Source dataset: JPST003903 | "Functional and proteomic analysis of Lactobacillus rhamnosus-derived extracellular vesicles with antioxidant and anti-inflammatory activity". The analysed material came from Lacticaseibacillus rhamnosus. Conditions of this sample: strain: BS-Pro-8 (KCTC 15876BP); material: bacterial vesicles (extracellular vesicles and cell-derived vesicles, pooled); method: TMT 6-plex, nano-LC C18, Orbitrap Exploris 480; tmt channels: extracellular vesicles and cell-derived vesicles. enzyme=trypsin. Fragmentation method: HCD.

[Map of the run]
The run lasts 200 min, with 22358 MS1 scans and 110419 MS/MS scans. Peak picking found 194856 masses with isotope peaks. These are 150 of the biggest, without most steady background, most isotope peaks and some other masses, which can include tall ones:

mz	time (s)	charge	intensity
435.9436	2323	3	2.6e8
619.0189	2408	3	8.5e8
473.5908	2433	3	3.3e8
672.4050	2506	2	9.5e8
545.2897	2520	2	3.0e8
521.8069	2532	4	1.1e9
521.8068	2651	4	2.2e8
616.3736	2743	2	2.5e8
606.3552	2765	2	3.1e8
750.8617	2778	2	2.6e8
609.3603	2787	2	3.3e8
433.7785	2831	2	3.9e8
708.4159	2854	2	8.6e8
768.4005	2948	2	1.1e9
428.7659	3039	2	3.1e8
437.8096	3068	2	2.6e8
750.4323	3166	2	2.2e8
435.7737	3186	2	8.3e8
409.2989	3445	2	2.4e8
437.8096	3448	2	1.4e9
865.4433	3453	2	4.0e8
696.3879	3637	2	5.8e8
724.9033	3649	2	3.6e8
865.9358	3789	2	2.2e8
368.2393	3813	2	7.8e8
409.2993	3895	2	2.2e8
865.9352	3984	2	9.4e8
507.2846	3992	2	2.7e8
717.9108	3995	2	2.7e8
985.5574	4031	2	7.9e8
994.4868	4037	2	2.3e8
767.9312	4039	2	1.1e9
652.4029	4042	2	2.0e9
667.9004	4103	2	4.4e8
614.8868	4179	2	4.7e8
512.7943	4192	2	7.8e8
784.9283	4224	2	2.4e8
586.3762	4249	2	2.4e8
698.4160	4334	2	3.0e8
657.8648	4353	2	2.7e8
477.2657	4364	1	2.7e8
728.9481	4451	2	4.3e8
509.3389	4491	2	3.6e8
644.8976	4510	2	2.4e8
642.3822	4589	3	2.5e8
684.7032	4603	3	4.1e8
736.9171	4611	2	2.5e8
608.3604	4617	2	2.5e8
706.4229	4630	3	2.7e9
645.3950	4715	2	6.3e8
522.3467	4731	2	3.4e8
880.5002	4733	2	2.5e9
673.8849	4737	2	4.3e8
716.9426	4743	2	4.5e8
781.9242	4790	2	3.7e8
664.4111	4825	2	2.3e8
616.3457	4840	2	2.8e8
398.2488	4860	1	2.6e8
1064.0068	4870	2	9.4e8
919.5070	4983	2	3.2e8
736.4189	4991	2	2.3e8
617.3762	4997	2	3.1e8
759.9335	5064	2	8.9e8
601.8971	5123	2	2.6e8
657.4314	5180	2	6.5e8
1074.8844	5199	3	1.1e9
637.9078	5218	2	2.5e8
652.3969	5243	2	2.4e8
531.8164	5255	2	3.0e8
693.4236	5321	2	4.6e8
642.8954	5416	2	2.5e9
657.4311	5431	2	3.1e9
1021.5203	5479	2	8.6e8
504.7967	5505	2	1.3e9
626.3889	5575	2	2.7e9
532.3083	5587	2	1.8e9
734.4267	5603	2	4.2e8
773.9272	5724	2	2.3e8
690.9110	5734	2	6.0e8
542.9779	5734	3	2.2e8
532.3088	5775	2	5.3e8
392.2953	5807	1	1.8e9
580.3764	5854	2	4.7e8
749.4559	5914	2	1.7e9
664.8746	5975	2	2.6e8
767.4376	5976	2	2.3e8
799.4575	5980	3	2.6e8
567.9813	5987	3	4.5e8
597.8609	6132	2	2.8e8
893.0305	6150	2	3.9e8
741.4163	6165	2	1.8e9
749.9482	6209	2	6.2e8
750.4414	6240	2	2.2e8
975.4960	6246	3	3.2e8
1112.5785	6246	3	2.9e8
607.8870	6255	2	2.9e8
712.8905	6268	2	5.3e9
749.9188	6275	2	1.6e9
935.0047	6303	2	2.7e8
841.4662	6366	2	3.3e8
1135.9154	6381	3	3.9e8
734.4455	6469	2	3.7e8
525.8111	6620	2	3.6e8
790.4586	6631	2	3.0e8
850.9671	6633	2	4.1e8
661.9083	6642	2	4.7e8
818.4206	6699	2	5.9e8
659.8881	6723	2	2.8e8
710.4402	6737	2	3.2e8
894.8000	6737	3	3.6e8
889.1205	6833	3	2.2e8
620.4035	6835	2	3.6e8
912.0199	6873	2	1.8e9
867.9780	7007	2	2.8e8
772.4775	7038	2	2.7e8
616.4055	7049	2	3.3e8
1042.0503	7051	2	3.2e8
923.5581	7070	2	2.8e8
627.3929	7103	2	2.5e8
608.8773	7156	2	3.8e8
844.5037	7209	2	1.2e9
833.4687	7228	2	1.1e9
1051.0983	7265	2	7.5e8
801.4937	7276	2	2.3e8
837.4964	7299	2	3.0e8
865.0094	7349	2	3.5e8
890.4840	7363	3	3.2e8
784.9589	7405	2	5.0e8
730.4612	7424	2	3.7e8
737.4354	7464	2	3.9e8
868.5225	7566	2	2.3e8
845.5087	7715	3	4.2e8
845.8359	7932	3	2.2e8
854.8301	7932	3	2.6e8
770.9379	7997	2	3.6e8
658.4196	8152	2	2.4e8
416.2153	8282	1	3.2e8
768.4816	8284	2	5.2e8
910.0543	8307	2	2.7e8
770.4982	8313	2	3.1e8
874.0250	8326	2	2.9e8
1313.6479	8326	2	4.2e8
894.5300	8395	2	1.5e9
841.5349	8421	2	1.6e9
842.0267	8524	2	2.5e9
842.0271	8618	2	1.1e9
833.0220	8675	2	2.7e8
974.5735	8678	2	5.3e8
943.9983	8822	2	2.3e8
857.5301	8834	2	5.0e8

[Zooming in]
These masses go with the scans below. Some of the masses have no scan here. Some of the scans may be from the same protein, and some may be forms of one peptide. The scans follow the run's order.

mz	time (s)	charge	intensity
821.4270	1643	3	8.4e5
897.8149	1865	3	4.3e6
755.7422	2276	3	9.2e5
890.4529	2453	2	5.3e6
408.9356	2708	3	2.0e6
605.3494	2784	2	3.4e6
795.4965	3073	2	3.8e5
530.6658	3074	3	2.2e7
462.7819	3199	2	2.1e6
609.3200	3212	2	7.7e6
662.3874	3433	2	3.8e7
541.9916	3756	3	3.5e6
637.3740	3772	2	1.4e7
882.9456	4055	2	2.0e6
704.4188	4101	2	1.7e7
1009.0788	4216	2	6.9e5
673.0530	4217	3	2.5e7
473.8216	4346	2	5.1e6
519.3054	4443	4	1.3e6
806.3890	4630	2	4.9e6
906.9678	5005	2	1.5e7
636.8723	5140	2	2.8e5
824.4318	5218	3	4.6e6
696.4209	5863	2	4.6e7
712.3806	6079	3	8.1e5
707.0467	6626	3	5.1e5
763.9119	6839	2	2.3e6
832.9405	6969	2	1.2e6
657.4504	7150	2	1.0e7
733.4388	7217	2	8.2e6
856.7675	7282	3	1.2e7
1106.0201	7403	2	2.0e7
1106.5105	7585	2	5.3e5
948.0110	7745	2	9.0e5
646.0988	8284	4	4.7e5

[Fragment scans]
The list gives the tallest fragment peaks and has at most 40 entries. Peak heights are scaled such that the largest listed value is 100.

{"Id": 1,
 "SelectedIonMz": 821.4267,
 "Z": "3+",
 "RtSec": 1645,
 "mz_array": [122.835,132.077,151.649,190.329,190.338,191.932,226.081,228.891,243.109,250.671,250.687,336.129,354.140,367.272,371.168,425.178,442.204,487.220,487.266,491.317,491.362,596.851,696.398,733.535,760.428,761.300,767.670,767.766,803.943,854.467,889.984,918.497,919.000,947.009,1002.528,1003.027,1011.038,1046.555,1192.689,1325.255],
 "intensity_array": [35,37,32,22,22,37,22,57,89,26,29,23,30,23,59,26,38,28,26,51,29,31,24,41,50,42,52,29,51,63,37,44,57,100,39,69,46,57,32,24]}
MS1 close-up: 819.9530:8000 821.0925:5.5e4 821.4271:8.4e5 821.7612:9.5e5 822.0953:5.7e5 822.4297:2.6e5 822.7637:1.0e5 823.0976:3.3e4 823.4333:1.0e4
Top hit: NQQAQGGATSGAAQGTADDK[TMT6plex]K[TMT6plex]
Reliability: 99%
From: Chaperone protein DnaK (dnaK, A0A171J8M4)
Identified fragments:
* 226.081 = b2-NH3
* 243.109 = b2
* 354.140 = b3-NH3
* 367.272 = y2^2+
* 371.168 = b3
* 425.178 = b4-NH3
* 442.204 = b4
* 596.851 = y7^2+
* 696.398 = y9^2+
* 733.535 = y2
* 760.428 = y11^2+
* 803.943 = y12^2+
* 854.467 = y13^2+
* 889.984 = y14^2+
* 918.497 = y15^2+
* 919.000 = y15^2+ isotope
* 947.009 = y16^2+
* 1002.528 = y17-NH3^2+
* 1003.027 = y17-NH3^2+ isotope
* 1011.038 = y17^2+
* 1046.555 = y18^2+
* 1192.689 = y7

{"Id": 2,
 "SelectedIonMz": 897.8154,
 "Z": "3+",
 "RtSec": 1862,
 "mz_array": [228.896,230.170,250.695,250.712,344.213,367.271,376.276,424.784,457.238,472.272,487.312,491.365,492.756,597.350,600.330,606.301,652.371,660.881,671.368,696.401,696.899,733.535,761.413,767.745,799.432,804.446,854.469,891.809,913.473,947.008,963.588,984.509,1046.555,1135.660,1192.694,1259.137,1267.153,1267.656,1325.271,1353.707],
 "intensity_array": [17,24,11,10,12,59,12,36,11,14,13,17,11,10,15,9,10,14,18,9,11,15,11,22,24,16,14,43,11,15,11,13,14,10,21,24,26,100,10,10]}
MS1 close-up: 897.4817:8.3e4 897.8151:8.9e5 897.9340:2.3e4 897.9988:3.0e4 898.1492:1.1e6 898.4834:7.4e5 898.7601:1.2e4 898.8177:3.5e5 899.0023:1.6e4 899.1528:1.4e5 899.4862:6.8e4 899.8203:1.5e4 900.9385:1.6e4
Against scan 1, the neutral mass is about 229.17 Da heavier. Recurring here: that scan's y2, y2^2+, y7, y9^2+, y13^2+, y16^2+ and y18^2+. Shifted by that mass: scan 1's b2 to 472.272, b3 to 600.330, b4 to 671.368.
Top hit: [TMT6plex]-NQQAQGGATSGAAQGTADDK[TMT6plex]K[TMT6plex]
Reliability: 99%
From: Chaperone protein DnaK (dnaK, A0A171J8M4)
Identified fragments:
* 230.170 = tag ion
* 344.213 = b1
* 367.271 = y2^2+
* 376.276 = y1
* 424.784 = y3^2+
* 472.272 = b2
* 600.330 = b3
* 652.371 = y8-NH3^2+
* 660.881 = y8^2+
* 671.368 = b4
* 696.401 = y9^2+
* 696.899 = y9^2+ isotope
* 733.535 = y2
* 799.432 = b5
* 854.469 = y13^2+
* 891.809 = prec-H2O^3+
* 913.473 = b7
* 947.008 = y16^2+
* 963.588 = y4
* 984.509 = b8
* 1046.555 = y18^2+
* 1192.694 = y7

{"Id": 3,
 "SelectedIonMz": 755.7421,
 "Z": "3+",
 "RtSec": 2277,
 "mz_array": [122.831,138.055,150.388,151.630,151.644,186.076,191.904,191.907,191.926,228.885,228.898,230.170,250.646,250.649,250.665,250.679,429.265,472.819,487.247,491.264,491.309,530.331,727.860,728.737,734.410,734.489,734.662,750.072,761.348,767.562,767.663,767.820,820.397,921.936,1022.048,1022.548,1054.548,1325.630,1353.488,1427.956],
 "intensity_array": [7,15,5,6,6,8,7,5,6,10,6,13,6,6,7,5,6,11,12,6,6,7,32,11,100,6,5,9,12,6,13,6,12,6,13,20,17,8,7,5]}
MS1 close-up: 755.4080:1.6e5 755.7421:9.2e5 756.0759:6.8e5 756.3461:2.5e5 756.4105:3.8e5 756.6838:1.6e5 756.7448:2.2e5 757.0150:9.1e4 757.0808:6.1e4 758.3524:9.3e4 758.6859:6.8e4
Top hit: [TMT6plex]-AQQENNLDDM[Oxidation]K[TMT6plex]QK[TMT6plex]
Reliability: 60%
From: Chaperone protein DnaK (dnaK, A0A171J8M4), if the peptide is right
Identified fragments:
* 230.170 = tag ion
* 429.265 = b2
* 734.410 = prec-CH4SO^3+
* 750.072 = prec-NH3^3+

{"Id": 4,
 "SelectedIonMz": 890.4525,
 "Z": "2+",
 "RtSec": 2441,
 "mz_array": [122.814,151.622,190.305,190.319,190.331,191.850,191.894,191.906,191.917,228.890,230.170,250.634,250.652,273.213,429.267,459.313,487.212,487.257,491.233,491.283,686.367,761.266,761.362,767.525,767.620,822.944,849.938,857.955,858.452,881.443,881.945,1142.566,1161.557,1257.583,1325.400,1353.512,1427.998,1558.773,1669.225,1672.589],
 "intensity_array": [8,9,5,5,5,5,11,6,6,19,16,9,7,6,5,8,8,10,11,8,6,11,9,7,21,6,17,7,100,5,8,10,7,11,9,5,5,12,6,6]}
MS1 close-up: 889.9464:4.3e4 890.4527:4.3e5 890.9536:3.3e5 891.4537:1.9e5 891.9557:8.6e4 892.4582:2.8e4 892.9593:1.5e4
Top hit: [TMT6plex]-AQQENNLDDM[Oxidation]K[TMT6plex]
Reliability: 90%
From: Chaperone protein DnaK (dnaK, A0A171J8M4)
Identified fragments:
* 230.170 = tag ion
* 273.213 = a1
* 429.267 = b2
* 459.313 = y2-CH4SO
* 686.367 = b4
* 858.452 = prec-CH4SO^2+
* 881.443 = prec-H2O^2+
* 881.945 = prec-NH3^2+
* 1142.566 = b8
* 1257.583 = b9

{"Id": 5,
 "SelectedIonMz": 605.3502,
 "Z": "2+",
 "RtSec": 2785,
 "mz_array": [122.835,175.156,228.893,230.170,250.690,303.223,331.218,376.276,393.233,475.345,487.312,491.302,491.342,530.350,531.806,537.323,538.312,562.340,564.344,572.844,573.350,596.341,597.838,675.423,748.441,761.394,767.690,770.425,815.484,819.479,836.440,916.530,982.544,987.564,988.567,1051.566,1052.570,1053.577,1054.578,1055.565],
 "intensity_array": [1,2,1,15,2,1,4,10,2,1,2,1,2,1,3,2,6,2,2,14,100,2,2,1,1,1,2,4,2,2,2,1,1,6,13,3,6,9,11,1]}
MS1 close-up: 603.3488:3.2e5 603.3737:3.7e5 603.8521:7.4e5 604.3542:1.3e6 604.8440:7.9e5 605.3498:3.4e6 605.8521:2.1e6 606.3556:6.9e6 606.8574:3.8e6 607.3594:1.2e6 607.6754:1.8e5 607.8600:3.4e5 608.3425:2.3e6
Top hit: [TMT6plex]-TGM[Oxidation]LADK[TMT6plex]
Reliability: 90%
From: Hydroxymethylpyrimidine/phosphomethylpyrimidine kinase (thiD, A0A7X2J7M4)
Identified fragments:
* 230.170 = tag ion
* 303.223 = a1
* 331.218 = b1
* 376.276 = y1
* 491.302 = y2
* 562.340 = y3
* 573.350 = prec-CH4SO^2+
* 596.341 = prec-H2O^2+
* 675.423 = y4
* 770.425 = b6-CH4SO
* 815.484 = y6-CH4SO

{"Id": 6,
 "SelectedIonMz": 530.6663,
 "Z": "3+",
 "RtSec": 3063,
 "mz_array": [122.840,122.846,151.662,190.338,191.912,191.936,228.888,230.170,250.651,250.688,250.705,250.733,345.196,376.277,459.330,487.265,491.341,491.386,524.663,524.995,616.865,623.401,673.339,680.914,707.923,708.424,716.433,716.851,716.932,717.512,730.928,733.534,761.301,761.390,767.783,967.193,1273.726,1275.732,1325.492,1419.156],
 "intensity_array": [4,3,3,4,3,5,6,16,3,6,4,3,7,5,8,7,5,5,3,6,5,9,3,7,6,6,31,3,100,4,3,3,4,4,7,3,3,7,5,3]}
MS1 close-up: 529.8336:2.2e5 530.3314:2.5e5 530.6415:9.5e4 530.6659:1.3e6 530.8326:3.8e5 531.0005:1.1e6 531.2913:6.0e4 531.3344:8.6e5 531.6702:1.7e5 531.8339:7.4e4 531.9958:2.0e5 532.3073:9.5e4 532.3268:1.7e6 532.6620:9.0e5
Top hit: [TMT6plex]-DAQEALK[TMT6plex]K[TMT6plex]
Reliability: 90%
From: Chaperone protein DnaK (dnaK, A0A171J8M4)
Identified fragments:
* 230.170 = tag ion
* 345.196 = b1
* 376.277 = y1
* 459.330 = y4^2+
* 524.663 = prec-H2O^3+
* 524.995 = prec-NH3^3+
* 623.401 = y7^2+
* 673.339 = b4
* 733.534 = y2

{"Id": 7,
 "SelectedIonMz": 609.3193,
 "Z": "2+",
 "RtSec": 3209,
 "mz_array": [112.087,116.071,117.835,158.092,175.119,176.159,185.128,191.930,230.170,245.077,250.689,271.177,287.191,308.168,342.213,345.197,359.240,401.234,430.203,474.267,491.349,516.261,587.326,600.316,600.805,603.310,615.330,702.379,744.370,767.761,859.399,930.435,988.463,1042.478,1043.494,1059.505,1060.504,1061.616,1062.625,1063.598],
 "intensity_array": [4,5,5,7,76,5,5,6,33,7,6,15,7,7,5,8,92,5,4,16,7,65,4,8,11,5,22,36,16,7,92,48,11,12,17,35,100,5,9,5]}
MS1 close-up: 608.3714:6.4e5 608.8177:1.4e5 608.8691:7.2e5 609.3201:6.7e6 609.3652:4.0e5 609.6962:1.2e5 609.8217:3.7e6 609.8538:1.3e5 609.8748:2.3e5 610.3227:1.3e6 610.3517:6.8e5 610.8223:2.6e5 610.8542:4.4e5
Top hit: [TMT6plex]-GNDVEDAIR
Reliability: 99%
From: Hydroxymethylpyrimidine/phosphomethylpyrimidine kinase (thiD, A0A7X2J7M4)
Identified fragments:
* 112.087 = imm(R-NH3)
* 158.092 = y1-NH3
* 175.119 = y1
* 185.128 = int AI
* 230.170 = tag ion
* 245.077 = int ED
* 271.177 = y2-NH3
* 287.191 = b1
* 342.213 = y3-NH3
* 359.240 = y3
* 401.234 = b2
* 474.267 = y4
* 516.261 = b3
* 600.316 = prec-H2O^2+
* 600.805 = prec-NH3^2+
* 603.310 = y5
* 615.330 = b4
* 702.379 = y6
* 744.370 = b5
* 859.399 = b6
* 930.435 = b7

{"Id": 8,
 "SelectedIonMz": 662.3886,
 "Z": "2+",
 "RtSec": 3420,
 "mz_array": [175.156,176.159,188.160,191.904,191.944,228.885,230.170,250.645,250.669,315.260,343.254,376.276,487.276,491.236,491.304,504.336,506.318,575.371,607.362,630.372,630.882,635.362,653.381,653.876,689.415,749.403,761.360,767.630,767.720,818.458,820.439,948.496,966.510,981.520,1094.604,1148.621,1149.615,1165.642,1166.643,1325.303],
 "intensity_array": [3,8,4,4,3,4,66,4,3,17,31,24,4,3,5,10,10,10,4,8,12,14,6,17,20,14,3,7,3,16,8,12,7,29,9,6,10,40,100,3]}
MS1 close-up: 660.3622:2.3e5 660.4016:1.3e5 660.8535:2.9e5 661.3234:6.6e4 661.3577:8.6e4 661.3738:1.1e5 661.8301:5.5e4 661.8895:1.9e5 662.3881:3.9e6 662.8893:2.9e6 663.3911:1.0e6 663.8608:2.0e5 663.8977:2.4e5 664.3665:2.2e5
Top hit: [TMT6plex]-LYENAQK[TMT6plex]
Reliability: 99%
From: Chaperone protein DnaK (dnaK, A0A171J8M4)
Identified fragments:
* 230.170 = tag ion
* 315.260 = a1
* 343.254 = b1
* 376.276 = y1
* 504.336 = y2
* 506.318 = b2
* 575.371 = y3
* 607.362 = a3
* 635.362 = b3
* 653.381 = prec-H2O^2+
* 653.876 = prec-NH3^2+
* 689.415 = y4
* 749.403 = b4
* 818.458 = y5
* 820.439 = b5
* 948.496 = b6
* 981.520 = y6

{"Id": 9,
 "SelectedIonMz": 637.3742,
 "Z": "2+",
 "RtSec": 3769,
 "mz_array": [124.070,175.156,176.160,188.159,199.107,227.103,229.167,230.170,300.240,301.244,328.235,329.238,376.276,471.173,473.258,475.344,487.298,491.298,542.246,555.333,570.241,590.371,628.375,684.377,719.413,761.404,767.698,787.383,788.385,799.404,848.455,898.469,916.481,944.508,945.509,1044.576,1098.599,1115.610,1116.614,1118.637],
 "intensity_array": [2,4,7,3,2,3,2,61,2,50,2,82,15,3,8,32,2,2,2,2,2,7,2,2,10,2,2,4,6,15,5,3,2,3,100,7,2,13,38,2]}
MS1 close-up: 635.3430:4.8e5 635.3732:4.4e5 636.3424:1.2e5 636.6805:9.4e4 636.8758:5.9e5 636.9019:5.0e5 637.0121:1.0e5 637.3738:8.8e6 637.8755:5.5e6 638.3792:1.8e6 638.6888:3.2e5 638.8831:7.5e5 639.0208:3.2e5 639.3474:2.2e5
Top hit: [TMT6plex]-VPEEDVK[TMT6plex]
Reliability: 99%
From: Chaperone protein DnaK (dnaK, A0A171J8M4)
Identified fragments:
* 199.107 = int PE-CO
* 227.103 = int PE
* 230.170 = tag ion
* 301.244 = a1
* 329.238 = b1
* 376.276 = y1
* 471.173 = int PEED
* 473.258 = y6^2+
* 475.344 = y2
* 555.333 = b3
* 570.241 = int PEEDV
* 590.371 = y3
* 684.377 = b4
* 719.413 = y4
* 799.404 = b5
* 848.455 = y5
* 898.469 = b6
* 945.509 = y6

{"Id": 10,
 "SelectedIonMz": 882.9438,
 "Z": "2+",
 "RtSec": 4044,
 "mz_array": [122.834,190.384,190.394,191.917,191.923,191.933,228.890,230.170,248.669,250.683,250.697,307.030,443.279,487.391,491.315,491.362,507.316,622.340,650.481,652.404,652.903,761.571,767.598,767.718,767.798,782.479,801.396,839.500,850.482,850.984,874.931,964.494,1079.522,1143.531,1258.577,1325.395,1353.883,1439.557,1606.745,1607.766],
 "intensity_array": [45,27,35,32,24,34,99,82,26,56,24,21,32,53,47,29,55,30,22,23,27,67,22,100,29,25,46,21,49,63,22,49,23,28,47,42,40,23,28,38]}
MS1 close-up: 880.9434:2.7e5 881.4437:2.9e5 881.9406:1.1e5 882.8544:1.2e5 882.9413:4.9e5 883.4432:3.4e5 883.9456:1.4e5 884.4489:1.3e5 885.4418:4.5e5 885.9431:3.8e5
Top hit: [TMT6plex]-AQQEN[Deamidated]NLDDMK[TMT6plex]
Reliability: 40%
From: Chaperone protein DnaK (dnaK, A0A171J8M4), if the peptide is right
Identified fragments:
* 230.170 = tag ion
* 507.316 = y2
* 622.340 = y3
* 801.396 = b5
* 964.494 = y6
* 1079.522 = y7
* 1143.531 = b8
* 1258.577 = b9

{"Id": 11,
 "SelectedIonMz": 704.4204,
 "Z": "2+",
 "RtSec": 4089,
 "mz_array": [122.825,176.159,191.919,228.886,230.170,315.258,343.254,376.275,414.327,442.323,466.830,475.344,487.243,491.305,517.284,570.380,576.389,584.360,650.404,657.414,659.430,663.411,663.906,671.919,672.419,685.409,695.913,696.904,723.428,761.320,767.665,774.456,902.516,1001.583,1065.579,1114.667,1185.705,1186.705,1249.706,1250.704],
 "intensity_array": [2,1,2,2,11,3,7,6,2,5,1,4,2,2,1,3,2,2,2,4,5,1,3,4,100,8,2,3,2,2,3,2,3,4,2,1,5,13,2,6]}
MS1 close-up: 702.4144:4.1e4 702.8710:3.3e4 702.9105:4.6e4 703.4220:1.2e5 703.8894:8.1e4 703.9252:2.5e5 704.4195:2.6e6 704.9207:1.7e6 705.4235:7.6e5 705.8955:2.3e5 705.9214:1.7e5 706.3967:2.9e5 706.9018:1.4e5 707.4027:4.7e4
Top hit: [TMT6plex]-LVQDM[Oxidation]TVK[TMT6plex]
Reliability: 99%
From: Chaperone protein DnaK (dnaK, A0A171J8M4)
Identified fragments:
* 230.170 = tag ion
* 315.258 = a1
* 343.254 = b1
* 376.275 = y1
* 414.327 = a2
* 442.323 = b2
* 475.344 = y2
* 570.380 = b3
* 576.389 = y3
* 657.414 = a4
* 659.430 = y4-CH4SO
* 672.419 = prec-CH4SO^2+
* 685.409 = b4
* 723.428 = y4
* 774.456 = y5-CH4SO
* 902.516 = y6-CH4SO
* 1001.583 = y7-CH4SO
* 1065.579 = y7

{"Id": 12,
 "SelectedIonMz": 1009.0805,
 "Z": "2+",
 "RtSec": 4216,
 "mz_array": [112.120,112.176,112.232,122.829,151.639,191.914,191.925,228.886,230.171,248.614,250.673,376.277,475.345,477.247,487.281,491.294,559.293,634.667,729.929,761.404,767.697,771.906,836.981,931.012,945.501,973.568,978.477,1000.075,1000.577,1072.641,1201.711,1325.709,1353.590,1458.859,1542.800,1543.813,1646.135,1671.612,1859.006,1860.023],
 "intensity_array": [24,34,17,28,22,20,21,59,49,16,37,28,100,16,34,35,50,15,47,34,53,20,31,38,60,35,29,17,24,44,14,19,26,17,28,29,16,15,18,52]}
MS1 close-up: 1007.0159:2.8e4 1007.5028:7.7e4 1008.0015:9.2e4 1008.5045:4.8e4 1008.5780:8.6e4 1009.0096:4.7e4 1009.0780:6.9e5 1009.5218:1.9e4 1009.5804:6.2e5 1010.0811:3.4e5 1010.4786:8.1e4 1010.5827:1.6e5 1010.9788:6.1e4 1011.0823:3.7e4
Against scan 9, the neutral mass is about 743.41 Da heavier. Shared peaks include scan 9's y1, y2 and y6. Moved by the same mass: that scan's b1 to 1072.641 (b6 here), b5 to 1542.800 (b10 here).
Top hit: [TMT6plex]-DVDGK[TMT6plex]VPEEDVK[TMT6plex]
Reliability: 99%
From: Chaperone protein DnaK (dnaK, A0A171J8M4)
Identified fragments:
* 230.171 = tag ion
* 376.277 = y1
* 475.345 = y2
* 559.293 = b3
* 729.929 = y9^2+
* 771.906 = b10^2+
* 836.981 = y11^2+
* 945.501 = y6
* 973.568 = b5
* 1000.075 = prec-H2O^2+
* 1000.577 = prec-H2O^2+ isotope
* 1072.641 = b6
* 1458.859 = y9
* 1542.800 = b10
* 1543.813 = b10 isotope

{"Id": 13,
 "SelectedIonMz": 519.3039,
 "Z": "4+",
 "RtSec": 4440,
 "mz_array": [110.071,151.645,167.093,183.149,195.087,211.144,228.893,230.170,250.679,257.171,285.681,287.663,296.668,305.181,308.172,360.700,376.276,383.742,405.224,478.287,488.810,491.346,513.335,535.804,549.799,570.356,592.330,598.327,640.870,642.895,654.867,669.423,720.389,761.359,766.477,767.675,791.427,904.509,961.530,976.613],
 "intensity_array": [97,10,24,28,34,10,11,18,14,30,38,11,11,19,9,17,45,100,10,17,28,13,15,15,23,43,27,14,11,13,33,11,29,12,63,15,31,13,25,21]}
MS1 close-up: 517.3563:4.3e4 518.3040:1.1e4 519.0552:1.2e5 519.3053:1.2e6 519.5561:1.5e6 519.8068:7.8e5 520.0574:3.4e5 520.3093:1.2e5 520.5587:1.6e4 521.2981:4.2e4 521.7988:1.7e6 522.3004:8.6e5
Top hit: [TMT6plex]-FTNQAIGHPIPVGHK[TMT6plex]
Reliability: 99%
From: Hydroxymethylpyrimidine/phosphomethylpyrimidine kinase (thiD, A0A7X2J7M4)
Identified fragments:
* 110.071 = imm(H)
* 167.093 = int GH-CO
* 183.149 = int PI-CO
* 195.087 = int GH
* 211.144 = int PI
* 230.170 = tag ion
* 257.171 = y2^2+
* 285.681 = y3^2+
* 308.172 = int IGH
* 376.276 = y1
* 383.742 = y5^2+
* 405.224 = int IGHP
* 478.287 = b2
* 488.810 = y7^2+
* 513.335 = y2
* 549.799 = b8^2+
* 570.356 = y3
* 592.330 = b3
* 598.327 = b9^2+
* 654.867 = b10^2+
* 669.423 = y4
* 720.389 = b4
* 766.477 = y5
* 791.427 = b5
* 904.509 = b6
* 961.530 = b7
* 976.613 = y7

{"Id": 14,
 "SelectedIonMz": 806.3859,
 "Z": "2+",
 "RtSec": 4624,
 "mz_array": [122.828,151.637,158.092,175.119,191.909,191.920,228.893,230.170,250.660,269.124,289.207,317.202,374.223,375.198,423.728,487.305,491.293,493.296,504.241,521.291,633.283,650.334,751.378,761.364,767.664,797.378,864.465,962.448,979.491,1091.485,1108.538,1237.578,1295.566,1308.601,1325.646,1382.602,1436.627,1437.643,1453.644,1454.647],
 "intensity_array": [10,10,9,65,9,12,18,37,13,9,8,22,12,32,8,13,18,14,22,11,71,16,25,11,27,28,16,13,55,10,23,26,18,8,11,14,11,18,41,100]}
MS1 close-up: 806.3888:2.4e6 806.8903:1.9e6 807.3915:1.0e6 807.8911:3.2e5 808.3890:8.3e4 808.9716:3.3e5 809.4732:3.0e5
Top hit: [TMT6plex]-SGFETIDEEAER
Reliability: 99%
From: Uncharacterized protein (CYJ91_09600, A0A2R7CNF5)
Identified fragments:
* 158.092 = y1-NH3
* 175.119 = y1
* 230.170 = tag ion
* 289.207 = a1
* 317.202 = b1
* 374.223 = b2
* 375.198 = y3
* 493.296 = a3
* 504.241 = y4
* 521.291 = b3
* 633.283 = y5
* 650.334 = b4
* 751.378 = b5
* 797.378 = prec-H2O^2+
* 864.465 = b6
* 962.448 = y8
* 979.491 = b7
* 1091.485 = y9
* 1108.538 = b8
* 1237.578 = b9
* 1295.566 = y11

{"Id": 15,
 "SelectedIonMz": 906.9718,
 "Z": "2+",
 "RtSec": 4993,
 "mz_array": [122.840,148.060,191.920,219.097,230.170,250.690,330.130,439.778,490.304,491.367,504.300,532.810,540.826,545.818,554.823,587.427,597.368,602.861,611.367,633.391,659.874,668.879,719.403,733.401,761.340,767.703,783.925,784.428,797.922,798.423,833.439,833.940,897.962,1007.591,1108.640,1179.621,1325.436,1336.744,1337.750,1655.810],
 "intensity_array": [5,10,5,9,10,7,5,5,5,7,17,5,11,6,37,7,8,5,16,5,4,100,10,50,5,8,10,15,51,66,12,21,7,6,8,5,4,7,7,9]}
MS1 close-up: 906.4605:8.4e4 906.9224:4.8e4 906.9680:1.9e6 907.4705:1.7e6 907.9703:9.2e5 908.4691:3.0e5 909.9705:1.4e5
Top hit: [TMT6plex]-K[TMT6plex]SGFETIDEEAE
Reliability: 99%
From: Uncharacterized protein (CYJ91_09600, A0A2R7CNF5)
Identified fragments:
* 148.060 = y1
* 219.097 = y2
* 230.170 = tag ion
* 330.130 = y3-H2O
* 545.818 = b6-H2O^2+
* 554.823 = b6^2+
* 587.427 = b1
* 611.367 = b7^2+
* 659.874 = b8-H2O^2+
* 668.879 = b8^2+
* 733.401 = b9^2+
* 797.922 = b10^2+
* 798.423 = b10^2+ isotope
* 833.439 = b11^2+
* 833.940 = b11^2+ isotope
* 897.962 = prec-H2O^2+
* 1007.591 = b5
* 1108.640 = b6
* 1336.744 = b8
* 1337.750 = b8 isotope

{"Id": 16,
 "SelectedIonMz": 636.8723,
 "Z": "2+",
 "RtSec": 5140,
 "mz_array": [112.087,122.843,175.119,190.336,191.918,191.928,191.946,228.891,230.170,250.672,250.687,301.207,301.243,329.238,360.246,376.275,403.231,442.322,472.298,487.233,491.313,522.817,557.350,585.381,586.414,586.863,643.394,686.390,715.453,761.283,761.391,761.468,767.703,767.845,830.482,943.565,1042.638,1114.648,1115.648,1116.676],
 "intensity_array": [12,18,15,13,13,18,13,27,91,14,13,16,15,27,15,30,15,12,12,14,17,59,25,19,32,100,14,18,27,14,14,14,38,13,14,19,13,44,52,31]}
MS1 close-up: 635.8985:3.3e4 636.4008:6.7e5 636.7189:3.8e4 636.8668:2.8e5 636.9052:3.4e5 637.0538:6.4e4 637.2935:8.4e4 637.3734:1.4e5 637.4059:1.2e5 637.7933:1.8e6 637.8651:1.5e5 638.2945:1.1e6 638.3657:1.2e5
Top hit: no peptide assigned

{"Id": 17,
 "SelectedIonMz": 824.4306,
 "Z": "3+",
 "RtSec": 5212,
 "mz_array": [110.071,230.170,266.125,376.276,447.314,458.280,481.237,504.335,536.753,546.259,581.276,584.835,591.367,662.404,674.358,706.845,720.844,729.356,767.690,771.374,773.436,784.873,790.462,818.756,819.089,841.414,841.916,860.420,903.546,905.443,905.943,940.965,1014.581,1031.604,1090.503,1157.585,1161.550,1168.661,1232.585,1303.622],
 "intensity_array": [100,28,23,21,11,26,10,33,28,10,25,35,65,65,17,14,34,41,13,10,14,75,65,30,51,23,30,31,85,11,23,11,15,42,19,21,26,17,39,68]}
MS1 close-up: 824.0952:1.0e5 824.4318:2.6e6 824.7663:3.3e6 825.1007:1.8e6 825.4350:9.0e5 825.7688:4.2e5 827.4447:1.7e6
Top hit: [TMT6plex]-LDTDADTEAAAHQLQASGAK[TMT6plex]
Reliability: 99%
From: Hydroxymethylpyrimidine/phosphomethylpyrimidine kinase (thiD, A0A7X2J7M4)
Identified fragments:
* 110.071 = imm(H)
* 230.170 = tag ion
* 266.125 = int HQ
* 376.276 = y1
* 447.314 = y2
* 458.280 = b2
* 504.335 = y3
* 584.835 = y9^2+
* 591.367 = y4
* 662.404 = y5
* 674.358 = b4
* 720.844 = b12^2+
* 773.436 = y6-NH3
* 784.873 = b13^2+
* 790.462 = y6
* 818.756 = prec-NH3^3+
* 819.089 = prec-NH3^3+ isotope
* 841.414 = b14^2+
* 841.916 = b14^2+ isotope
* 860.420 = b6
* 903.546 = y7
* 905.443 = b15^2+
* 905.943 = b15^2+ isotope
* 940.965 = b16^2+
* 1014.581 = y8-NH3
* 1031.604 = y8
* 1090.503 = b8
* 1161.550 = b9
* 1168.661 = y9
* 1232.585 = b10
* 1303.622 = b11

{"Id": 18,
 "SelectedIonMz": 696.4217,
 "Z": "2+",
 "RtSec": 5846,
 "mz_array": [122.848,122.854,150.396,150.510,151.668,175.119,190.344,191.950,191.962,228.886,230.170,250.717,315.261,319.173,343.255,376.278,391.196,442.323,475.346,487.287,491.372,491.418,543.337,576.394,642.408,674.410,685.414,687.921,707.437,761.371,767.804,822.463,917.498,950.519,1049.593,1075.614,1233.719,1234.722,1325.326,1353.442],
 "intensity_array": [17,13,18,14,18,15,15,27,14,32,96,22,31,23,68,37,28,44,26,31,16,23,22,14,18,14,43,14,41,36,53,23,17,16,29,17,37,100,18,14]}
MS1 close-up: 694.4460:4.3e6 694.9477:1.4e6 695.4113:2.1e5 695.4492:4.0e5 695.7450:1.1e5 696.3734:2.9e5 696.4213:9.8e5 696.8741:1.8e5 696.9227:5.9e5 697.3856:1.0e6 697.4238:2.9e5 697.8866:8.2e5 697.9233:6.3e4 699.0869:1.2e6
Relative to scan 11, this peptide measures about 16.00 Da lighter. Shared peaks include scan 11's b1, b2, b4, y1, y2 and y3. Shifted by that mass: that scan's y4 to 707.437, y7 to 1049.593.
Top hit: [TMT6plex]-LVQDMTVK[TMT6plex]
Reliability: 99%
From: Chaperone protein DnaK (dnaK, A0A171J8M4)
Identified fragments:
* 230.170 = tag ion
* 315.261 = a1
* 343.255 = b1
* 376.278 = y1
* 442.323 = b2
* 475.346 = y2
* 576.394 = y3
* 685.414 = b4
* 707.437 = y4
* 822.463 = y5
* 917.498 = b6
* 950.519 = y6
* 1049.593 = y7

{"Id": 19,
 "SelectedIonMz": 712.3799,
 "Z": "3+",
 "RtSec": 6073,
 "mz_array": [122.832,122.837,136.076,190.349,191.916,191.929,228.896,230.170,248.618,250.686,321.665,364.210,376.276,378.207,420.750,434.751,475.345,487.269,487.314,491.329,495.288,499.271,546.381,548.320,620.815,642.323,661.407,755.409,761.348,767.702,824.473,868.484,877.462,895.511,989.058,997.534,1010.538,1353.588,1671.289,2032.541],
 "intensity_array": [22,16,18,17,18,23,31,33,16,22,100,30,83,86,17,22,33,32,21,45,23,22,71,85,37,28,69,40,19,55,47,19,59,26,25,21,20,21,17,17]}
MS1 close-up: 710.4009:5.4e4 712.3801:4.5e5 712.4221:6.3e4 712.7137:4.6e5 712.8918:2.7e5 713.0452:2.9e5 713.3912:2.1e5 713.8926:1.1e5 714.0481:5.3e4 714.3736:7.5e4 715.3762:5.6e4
Top hit: [TMT6plex]-HGAM[Oxidation]LLEQDAYDAVK[TMT6plex]
Reliability: 99%
From: Hydroxymethylpyrimidine/phosphomethylpyrimidine kinase (thiD, A0A7X2J7M4)
Identified fragments:
* 136.076 = imm(Y)
* 230.170 = tag ion
* 321.665 = b4^2+
* 376.276 = y1
* 378.207 = b5^2+
* 434.751 = b6^2+
* 475.345 = y2
* 495.288 = b3
* 499.271 = b7^2+
* 546.381 = y3
* 620.815 = b9^2+
* 642.323 = b4
* 661.407 = y4
* 755.409 = b5
* 824.473 = y5
* 868.484 = b6
* 895.511 = y6
* 997.534 = b7
* 1010.538 = y7

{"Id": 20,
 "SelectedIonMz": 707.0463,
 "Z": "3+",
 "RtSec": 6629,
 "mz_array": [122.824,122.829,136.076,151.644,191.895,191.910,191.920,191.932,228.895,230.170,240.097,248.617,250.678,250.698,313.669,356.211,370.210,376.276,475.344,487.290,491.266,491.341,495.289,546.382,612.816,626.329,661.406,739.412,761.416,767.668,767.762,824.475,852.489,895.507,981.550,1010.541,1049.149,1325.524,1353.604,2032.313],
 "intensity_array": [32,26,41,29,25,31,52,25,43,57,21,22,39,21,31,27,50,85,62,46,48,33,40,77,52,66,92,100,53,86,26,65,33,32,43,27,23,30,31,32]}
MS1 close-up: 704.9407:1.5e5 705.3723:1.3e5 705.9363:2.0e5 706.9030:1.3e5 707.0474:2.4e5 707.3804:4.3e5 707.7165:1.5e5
Relative to scan 19, the neutral mass is about 16.00 Da lighter. The peaks in common include scan 19's b3, y1, y2, y3, y4, y5, y6 and y7. Shifted by that mass, divided by the ion's charge: scan 19's b4 to 626.329, b4^2+ to 313.669, b5 to 739.412, b5^2+ to 370.210, b6 to 852.489.
Top hit: [TMT6plex]-HGAMLLEQDAYDAVK[TMT6plex]
Reliability: 99%
From: Hydroxymethylpyrimidine/phosphomethylpyrimidine kinase (thiD, A0A7X2J7M4)
Identified fragments:
* 136.076 = imm(Y)
* 230.170 = tag ion
* 313.669 = b4^2+
* 370.210 = b5^2+
* 376.276 = y1
* 475.344 = y2
* 491.266 = b7^2+
* 495.289 = b3
* 546.382 = y3
* 612.816 = b9^2+
* 626.329 = b4
* 661.406 = y4
* 739.412 = b5
* 824.475 = y5
* 852.489 = b6
* 895.507 = y6
* 981.550 = b7
* 1010.541 = y7

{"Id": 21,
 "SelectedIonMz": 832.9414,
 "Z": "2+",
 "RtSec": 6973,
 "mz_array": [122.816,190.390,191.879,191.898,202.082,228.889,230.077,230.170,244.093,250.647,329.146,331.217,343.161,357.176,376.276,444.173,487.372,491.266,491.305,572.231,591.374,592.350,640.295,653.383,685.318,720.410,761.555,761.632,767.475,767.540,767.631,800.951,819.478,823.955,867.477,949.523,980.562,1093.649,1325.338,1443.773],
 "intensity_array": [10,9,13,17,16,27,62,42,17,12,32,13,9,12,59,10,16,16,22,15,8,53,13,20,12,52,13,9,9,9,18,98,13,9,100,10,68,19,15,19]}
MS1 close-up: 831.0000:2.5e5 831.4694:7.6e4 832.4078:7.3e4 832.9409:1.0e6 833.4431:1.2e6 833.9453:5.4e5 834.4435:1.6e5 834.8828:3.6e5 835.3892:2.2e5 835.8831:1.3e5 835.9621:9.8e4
Top hit: NDVDQLLFQTDK[TMT6plex]
Reliability: 99%
From: Chaperone protein DnaK (dnaK, A0A171J8M4)
Identified fragments:
* 202.082 = a2
* 230.077 = b2
* 230.170 = tag ion
* 244.093 = int DQ
* 329.146 = b3
* 343.161 = int VDQ
* 357.176 = int DQL
* 376.276 = y1
* 444.173 = b4
* 491.305 = y2
* 572.231 = b5
* 592.350 = y3
* 685.318 = b6
* 720.410 = y4
* 867.477 = y5
* 980.562 = y6
* 1093.649 = y7

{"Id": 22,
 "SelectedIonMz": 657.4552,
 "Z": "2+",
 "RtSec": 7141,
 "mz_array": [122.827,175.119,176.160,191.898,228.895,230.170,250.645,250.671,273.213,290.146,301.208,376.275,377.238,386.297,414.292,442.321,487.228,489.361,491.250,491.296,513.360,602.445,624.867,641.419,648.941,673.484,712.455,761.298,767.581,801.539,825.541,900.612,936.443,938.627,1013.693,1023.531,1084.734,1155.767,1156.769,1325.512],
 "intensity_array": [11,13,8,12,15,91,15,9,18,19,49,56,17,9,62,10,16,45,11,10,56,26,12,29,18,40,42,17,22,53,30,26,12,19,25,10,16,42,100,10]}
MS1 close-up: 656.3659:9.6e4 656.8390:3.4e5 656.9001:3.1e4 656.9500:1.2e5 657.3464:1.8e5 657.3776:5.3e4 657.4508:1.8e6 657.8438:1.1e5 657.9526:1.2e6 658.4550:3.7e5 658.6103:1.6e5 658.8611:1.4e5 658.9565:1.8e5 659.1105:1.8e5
Top hit: [TMT6plex]-ALVQAIIK[TMT6plex]
Reliability: 90%
From: Hydroxymethylpyrimidine/phosphomethylpyrimidine kinase (thiD, A0A7X2J7M4)
Identified fragments:
* 230.170 = tag ion
* 273.213 = a1
* 301.208 = b1
* 376.275 = y1
* 386.297 = a2
* 414.292 = b2
* 489.361 = y2
* 513.360 = b3
* 602.445 = y3
* 641.419 = b4
* 648.941 = prec-NH3^2+
* 673.484 = y4
* 712.455 = b5
* 801.539 = y5
* 825.541 = b6
* 900.612 = y6
* 938.627 = b7
* 1013.693 = y7

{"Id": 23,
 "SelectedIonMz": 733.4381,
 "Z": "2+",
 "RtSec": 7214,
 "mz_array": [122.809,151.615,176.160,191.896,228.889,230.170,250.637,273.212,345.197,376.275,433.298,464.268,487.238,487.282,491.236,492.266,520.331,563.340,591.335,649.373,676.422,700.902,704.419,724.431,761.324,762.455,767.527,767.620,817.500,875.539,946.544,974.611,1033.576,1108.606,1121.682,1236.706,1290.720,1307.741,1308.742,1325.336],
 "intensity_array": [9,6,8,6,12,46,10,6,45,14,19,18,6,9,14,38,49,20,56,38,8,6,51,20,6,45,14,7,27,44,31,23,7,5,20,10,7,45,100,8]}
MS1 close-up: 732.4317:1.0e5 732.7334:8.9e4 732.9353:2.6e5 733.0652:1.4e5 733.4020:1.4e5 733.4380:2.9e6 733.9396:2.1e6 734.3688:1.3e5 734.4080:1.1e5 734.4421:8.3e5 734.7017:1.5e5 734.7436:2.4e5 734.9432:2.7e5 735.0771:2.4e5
Top hit: [TMT6plex]-DFVLLESGK[TMT6plex]
Reliability: 99%
From: Hydroxymethylpyrimidine/phosphomethylpyrimidine kinase (thiD, A0A7X2J7M4)
Identified fragments:
* 230.170 = tag ion
* 345.197 = b1
* 376.275 = y1
* 433.298 = y2
* 464.268 = a2
* 492.266 = b2
* 520.331 = y3
* 563.340 = a3
* 591.335 = b3
* 649.373 = y4
* 676.422 = a4
* 704.419 = b4
* 724.431 = prec-H2O^2+
* 762.455 = y5
* 817.500 = b5
* 875.539 = y6
* 946.544 = b6
* 974.611 = y7
* 1033.576 = b7
* 1121.682 = y8

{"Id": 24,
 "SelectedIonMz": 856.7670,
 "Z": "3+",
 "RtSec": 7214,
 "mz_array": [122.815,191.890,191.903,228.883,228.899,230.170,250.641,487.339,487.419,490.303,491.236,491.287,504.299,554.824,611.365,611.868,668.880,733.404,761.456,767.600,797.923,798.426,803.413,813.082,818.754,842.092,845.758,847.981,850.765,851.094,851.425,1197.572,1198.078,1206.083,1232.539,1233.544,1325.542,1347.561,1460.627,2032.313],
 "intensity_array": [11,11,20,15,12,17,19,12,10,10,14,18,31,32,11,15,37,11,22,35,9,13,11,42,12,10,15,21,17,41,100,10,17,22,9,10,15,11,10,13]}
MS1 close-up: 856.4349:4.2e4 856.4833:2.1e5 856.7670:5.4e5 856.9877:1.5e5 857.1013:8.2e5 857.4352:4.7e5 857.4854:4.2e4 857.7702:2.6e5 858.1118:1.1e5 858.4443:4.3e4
Against scan 15, the neutral mass is about 755.35 Da heavier. Recurring here: that scan's b6^2+, b7^2+, b8^2+, b9^2+ and b10^2+.
Top hit: [TMT6plex]-K[TMT6plex]SGFETIDEEAERLENEN
Reliability: 90%
From: Uncharacterized protein (CYJ91_09600, A0A2R7CNF5)
Identified fragments:
* 230.170 = tag ion
* 504.299 = b5^2+
* 554.824 = b6^2+
* 611.365 = b7^2+
* 611.868 = b7^2+ isotope
* 668.880 = b8^2+
* 733.404 = b9^2+
* 797.923 = b10^2+
* 798.426 = b10^2+ isotope
* 850.765 = prec-H2O^3+
* 851.094 = prec-NH3^3+
* 851.425 = prec-NH3^3+ isotope
* 1232.539 = y10
* 1233.544 = y10 isotope
* 1347.561 = y11

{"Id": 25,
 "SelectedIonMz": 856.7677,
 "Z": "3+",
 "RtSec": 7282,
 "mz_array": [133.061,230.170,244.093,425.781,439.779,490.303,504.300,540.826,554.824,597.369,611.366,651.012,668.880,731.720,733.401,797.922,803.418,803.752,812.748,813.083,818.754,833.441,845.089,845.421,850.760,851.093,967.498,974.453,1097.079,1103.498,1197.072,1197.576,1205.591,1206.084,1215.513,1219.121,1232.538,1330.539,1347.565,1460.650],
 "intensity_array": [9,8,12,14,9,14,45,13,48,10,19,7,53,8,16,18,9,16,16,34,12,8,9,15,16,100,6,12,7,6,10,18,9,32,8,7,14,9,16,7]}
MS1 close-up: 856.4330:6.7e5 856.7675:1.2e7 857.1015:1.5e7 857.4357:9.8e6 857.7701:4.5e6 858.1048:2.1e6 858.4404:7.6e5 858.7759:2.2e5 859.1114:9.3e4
Same precursor as scan 24. Shared peaks include that scan's b5^2+, b6^2+, b7^2+, b8^2+, b9^2+, b10^2+, y10 and y11.
Top hit: [TMT6plex]-K[TMT6plex]SGFETIDEEAERLENEN
Reliability: 99%
From: Uncharacterized protein (CYJ91_09600, A0A2R7CNF5)
Identified fragments:
* 133.061 = y1
* 230.170 = tag ion
* 244.093 = y2-H2O
* 439.779 = b4^2+
* 504.300 = b5^2+
* 554.824 = b6^2+
* 611.366 = b7^2+
* 668.880 = b8^2+
* 733.401 = b9^2+
* 797.922 = b10^2+
* 833.441 = b11^2+
* 850.760 = prec-H2O^3+
* 851.093 = prec-NH3^3+
* 967.498 = b13-NH3^2+
* 974.453 = y8
* 1097.079 = b15^2+
* 1103.498 = y9
* 1215.513 = y10-NH3
* 1232.538 = y10
* 1330.539 = y11-NH3
* 1347.565 = y11
* 1460.650 = y12

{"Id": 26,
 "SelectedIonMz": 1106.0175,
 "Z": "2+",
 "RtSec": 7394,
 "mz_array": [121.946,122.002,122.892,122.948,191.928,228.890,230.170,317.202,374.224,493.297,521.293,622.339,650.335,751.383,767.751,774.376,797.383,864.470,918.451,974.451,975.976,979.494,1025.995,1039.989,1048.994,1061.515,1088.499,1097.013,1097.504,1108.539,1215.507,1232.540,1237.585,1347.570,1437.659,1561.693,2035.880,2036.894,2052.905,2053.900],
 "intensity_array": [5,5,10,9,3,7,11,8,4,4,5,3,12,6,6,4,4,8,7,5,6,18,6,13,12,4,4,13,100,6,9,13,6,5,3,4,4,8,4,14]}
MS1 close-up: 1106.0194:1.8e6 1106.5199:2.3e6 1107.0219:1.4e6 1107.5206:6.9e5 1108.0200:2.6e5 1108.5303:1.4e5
Relative to scan 25, this peptide measures about 357.26 Da lighter. Shared peaks include that scan's y8, y10 and y11. Moved by the same mass, divided by the ion's charge: scan 25's b15^2+ to 918.451 (b14^2+ here).
Top hit: [TMT6plex]-SGFETIDEEAERLENEN
Reliability: 99%
From: Uncharacterized protein (CYJ91_09600, A0A2R7CNF5)
Identified fragments:
* 230.170 = tag ion
* 317.202 = b1
* 374.224 = b2
* 493.297 = a3
* 521.293 = b3
* 622.339 = a4
* 650.335 = b4
* 751.383 = b5
* 774.376 = y6
* 797.383 = b12^2+
* 864.470 = b6
* 918.451 = b14^2+
* 974.451 = y8
* 979.494 = b7
* 1039.989 = b16^2+
* 1097.013 = prec-H2O^2+
* 1097.504 = prec-NH3^2+
* 1108.539 = b8
* 1215.507 = y10-NH3
* 1232.540 = y10
* 1237.585 = b9
* 1347.570 = y11
* 1437.659 = b11
* 1561.693 = y13

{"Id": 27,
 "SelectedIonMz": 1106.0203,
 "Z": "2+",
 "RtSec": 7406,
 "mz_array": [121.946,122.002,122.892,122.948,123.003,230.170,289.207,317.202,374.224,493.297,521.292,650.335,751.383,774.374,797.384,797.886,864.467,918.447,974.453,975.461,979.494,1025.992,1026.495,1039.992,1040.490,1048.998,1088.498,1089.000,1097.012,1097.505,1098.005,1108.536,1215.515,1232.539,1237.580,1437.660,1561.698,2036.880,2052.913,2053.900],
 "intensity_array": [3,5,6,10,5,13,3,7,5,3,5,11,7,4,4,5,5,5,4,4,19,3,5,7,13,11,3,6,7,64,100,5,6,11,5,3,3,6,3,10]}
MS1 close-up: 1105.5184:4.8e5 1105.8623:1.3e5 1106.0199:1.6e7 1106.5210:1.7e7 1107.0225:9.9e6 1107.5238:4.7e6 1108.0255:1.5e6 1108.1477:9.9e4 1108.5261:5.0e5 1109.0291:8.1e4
Same precursor as scan 26 and at about the same time. Recurring here: that scan's b11, b12^2+, b14^2+, b16^2+, y6, y8, y10 and y13.
Top hit: [TMT6plex]-SGFETIDEEAERLENEN
Reliability: 99%
From: Uncharacterized protein (CYJ91_09600, A0A2R7CNF5)
Identified fragments:
* 230.170 = tag ion
* 289.207 = a1
* 317.202 = b1
* 374.224 = b2
* 493.297 = a3
* 521.292 = b3
* 650.335 = b4
* 751.383 = b5
* 774.374 = y6
* 797.384 = b12^2+
* 797.886 = b12^2+ isotope
* 864.467 = b6
* 918.447 = b14^2+
* 974.453 = y8
* 975.461 = b15^2+
* 979.494 = b7
* 1039.992 = b16^2+
* 1040.490 = b16^2+ isotope
* 1097.012 = prec-H2O^2+
* 1097.505 = prec-NH3^2+
* 1098.005 = prec-NH3^2+ isotope
* 1108.536 = b8
* 1215.515 = y10-NH3
* 1232.539 = y10
* 1237.580 = b9
* 1437.660 = b11
* 1561.698 = y13

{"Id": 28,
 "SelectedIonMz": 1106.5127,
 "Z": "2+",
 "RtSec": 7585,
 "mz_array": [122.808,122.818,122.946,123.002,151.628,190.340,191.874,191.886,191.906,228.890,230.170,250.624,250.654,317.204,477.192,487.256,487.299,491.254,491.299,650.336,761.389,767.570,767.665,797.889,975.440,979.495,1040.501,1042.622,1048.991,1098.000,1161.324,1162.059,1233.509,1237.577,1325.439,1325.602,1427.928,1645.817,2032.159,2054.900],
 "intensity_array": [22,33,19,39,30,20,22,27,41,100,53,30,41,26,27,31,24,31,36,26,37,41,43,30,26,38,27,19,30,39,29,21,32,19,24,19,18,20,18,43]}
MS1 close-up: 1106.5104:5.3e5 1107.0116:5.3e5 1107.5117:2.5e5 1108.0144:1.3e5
Top hit: [TMT6plex]-SGFETIDEEAERLENEN[Deamidated]
Reliability: 25%
Alternative assignments: [TMT6plex]-SGFETIDEEAERLEN[Deamidated]EN (confidence 10%)
From: Uncharacterized protein (CYJ91_09600, A0A2R7CNF5), if the peptide is right
Identified fragments under the best match:
* 230.170 = tag ion
* 317.204 = b1
* 650.336 = b4
* 975.440 = y8
* 979.495 = b7
* 1098.000 = prec-NH3^2+
* 1233.509 = y10
* 1237.577 = b9

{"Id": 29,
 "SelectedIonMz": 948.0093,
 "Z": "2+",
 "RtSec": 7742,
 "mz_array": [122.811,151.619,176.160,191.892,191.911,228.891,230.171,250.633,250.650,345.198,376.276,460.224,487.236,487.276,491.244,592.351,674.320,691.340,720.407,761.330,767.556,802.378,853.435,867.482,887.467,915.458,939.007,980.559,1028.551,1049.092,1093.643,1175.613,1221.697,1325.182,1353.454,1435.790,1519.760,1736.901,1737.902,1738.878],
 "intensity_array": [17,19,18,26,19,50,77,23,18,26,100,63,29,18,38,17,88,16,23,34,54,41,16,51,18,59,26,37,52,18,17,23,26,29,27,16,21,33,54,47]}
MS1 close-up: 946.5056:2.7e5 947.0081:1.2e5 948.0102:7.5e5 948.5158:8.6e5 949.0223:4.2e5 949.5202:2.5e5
Compared with scan 21, this peptide measures about 230.14 Da heavier. The peaks in common include scan 21's y1, y3, y4, y5, y6 and y7. Shifted by that mass: scan 21's b2 to 460.224, b4 to 674.320, b5 to 802.378, b6 to 915.458.
Top hit: [TMT6plex]-N[Deamidated]DVDQLLFQTDK[TMT6plex]
Reliability: 99%
From: Chaperone protein DnaK (dnaK, A0A171J8M4)
Identified fragments:
* 230.171 = tag ion
* 345.198 = b1
* 376.276 = y1
* 460.224 = b2
* 592.351 = y3
* 674.320 = b4
* 720.407 = y4
* 802.378 = b5
* 867.482 = y5
* 887.467 = a6
* 915.458 = b6
* 939.007 = prec-H2O^2+
* 980.559 = y6
* 1028.551 = b7
* 1093.643 = y7
* 1175.613 = b8
* 1221.697 = y8
* 1435.790 = y10
* 1519.760 = b11

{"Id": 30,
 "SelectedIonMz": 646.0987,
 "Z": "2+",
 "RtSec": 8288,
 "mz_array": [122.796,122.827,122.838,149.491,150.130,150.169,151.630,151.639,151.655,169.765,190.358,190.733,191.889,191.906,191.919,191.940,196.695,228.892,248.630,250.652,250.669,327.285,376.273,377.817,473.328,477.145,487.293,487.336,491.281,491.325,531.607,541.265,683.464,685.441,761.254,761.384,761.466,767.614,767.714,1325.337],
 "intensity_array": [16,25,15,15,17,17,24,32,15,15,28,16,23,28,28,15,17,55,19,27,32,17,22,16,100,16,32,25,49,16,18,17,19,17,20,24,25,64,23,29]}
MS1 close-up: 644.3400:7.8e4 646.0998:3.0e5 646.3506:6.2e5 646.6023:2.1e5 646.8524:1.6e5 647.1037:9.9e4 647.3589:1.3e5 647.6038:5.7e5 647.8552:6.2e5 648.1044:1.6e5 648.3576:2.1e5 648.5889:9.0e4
Top hit: no peptide assigned

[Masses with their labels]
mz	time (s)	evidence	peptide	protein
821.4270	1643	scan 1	NQQAQGGATSGAAQGTADDK[TMT6plex]K[TMT6plex]	dnaK
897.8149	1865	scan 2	[TMT6plex]-NQQAQGGATSGAAQGTADDK[TMT6plex]K[TMT6plex]	dnaK
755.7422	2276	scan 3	[TMT6plex]-AQQENNLDDM[Oxidation]K[TMT6plex]QK[TMT6plex] (uncertain)	dnaK, if the peptide is right
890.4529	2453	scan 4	[TMT6plex]-AQQENNLDDM[Oxidation]K[TMT6plex]	dnaK
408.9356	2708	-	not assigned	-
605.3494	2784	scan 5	[TMT6plex]-TGM[Oxidation]LADK[TMT6plex]	thiD
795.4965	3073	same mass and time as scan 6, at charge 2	[TMT6plex]-DAQEALK[TMT6plex]K[TMT6plex]	dnaK
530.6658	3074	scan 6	[TMT6plex]-DAQEALK[TMT6plex]K[TMT6plex]	dnaK
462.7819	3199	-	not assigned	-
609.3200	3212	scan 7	[TMT6plex]-GNDVEDAIR	thiD
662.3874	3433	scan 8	[TMT6plex]-LYENAQK[TMT6plex]	dnaK
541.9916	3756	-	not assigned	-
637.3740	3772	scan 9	[TMT6plex]-VPEEDVK[TMT6plex]	dnaK
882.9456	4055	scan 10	[TMT6plex]-AQQEN[Deamidated]NLDDMK[TMT6plex] (only a guess)	dnaK, if the peptide is right
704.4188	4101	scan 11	[TMT6plex]-LVQDM[Oxidation]TVK[TMT6plex]	dnaK
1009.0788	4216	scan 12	[TMT6plex]-DVDGK[TMT6plex]VPEEDVK[TMT6plex]	dnaK
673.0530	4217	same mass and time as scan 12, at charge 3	[TMT6plex]-DVDGK[TMT6plex]VPEEDVK[TMT6plex]	dnaK
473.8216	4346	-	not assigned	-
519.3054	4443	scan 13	[TMT6plex]-FTNQAIGHPIPVGHK[TMT6plex]	thiD
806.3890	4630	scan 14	[TMT6plex]-SGFETIDEEAER	Uncharacterized protein (A0A2R7CNF5)
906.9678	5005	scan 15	[TMT6plex]-K[TMT6plex]SGFETIDEEAE	Uncharacterized protein (A0A2R7CNF5)
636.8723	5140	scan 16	not assigned	-
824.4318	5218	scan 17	[TMT6plex]-LDTDADTEAAAHQLQASGAK[TMT6plex]	thiD
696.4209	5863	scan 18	[TMT6plex]-LVQDMTVK[TMT6plex]	dnaK
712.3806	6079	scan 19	[TMT6plex]-HGAM[Oxidation]LLEQDAYDAVK[TMT6plex]	thiD
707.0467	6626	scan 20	[TMT6plex]-HGAMLLEQDAYDAVK[TMT6plex]	thiD
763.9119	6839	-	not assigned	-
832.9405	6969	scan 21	NDVDQLLFQTDK[TMT6plex]	dnaK
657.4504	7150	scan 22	[TMT6plex]-ALVQAIIK[TMT6plex]	thiD
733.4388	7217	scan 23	[TMT6plex]-DFVLLESGK[TMT6plex]	thiD
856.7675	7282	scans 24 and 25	[TMT6plex]-K[TMT6plex]SGFETIDEEAERLENEN	Uncharacterized protein (A0A2R7CNF5)
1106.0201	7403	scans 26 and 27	[TMT6plex]-SGFETIDEEAERLENEN	Uncharacterized protein (A0A2R7CNF5)
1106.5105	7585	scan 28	[TMT6plex]-SGFETIDEEAERLENEN[Deamidated] (only a guess)	Uncharacterized protein (A0A2R7CNF5), if the peptide is right
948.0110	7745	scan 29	[TMT6plex]-N[Deamidated]DVDQLLFQTDK[TMT6plex]	dnaK
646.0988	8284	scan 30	not assigned	-

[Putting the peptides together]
- Scans 1, 2, 4, 6, 8, 9, 11, 12, 18, 21 and 29: 8 peptides of Chaperone protein DnaK (dnaK, A0A171J8M4). These scans cover residues 508-519, 523-534, 538-556 and 565-600 of its 619 residues. Scans 3 and 10 may belong here too.
- Scans 5, 7, 13, 17, 19, 20, 22 and 23: 7 peptides of Hydroxymethylpyrimidine/phosphomethylpyrimidine kinase (thiD, A0A7X2J7M4). These scans cover residues 80-94, 114-128, 153-172, 190-198, 230-238 and 243-257 of its 273 residues.
- Scans 14, 15, 24, 25, 26 and 27: 4 peptides of Uncharacterized protein (CYJ91_09600, A0A2R7CNF5). These scans cover residues 30-47 of its 47 residues. Scan 28 may belong here too.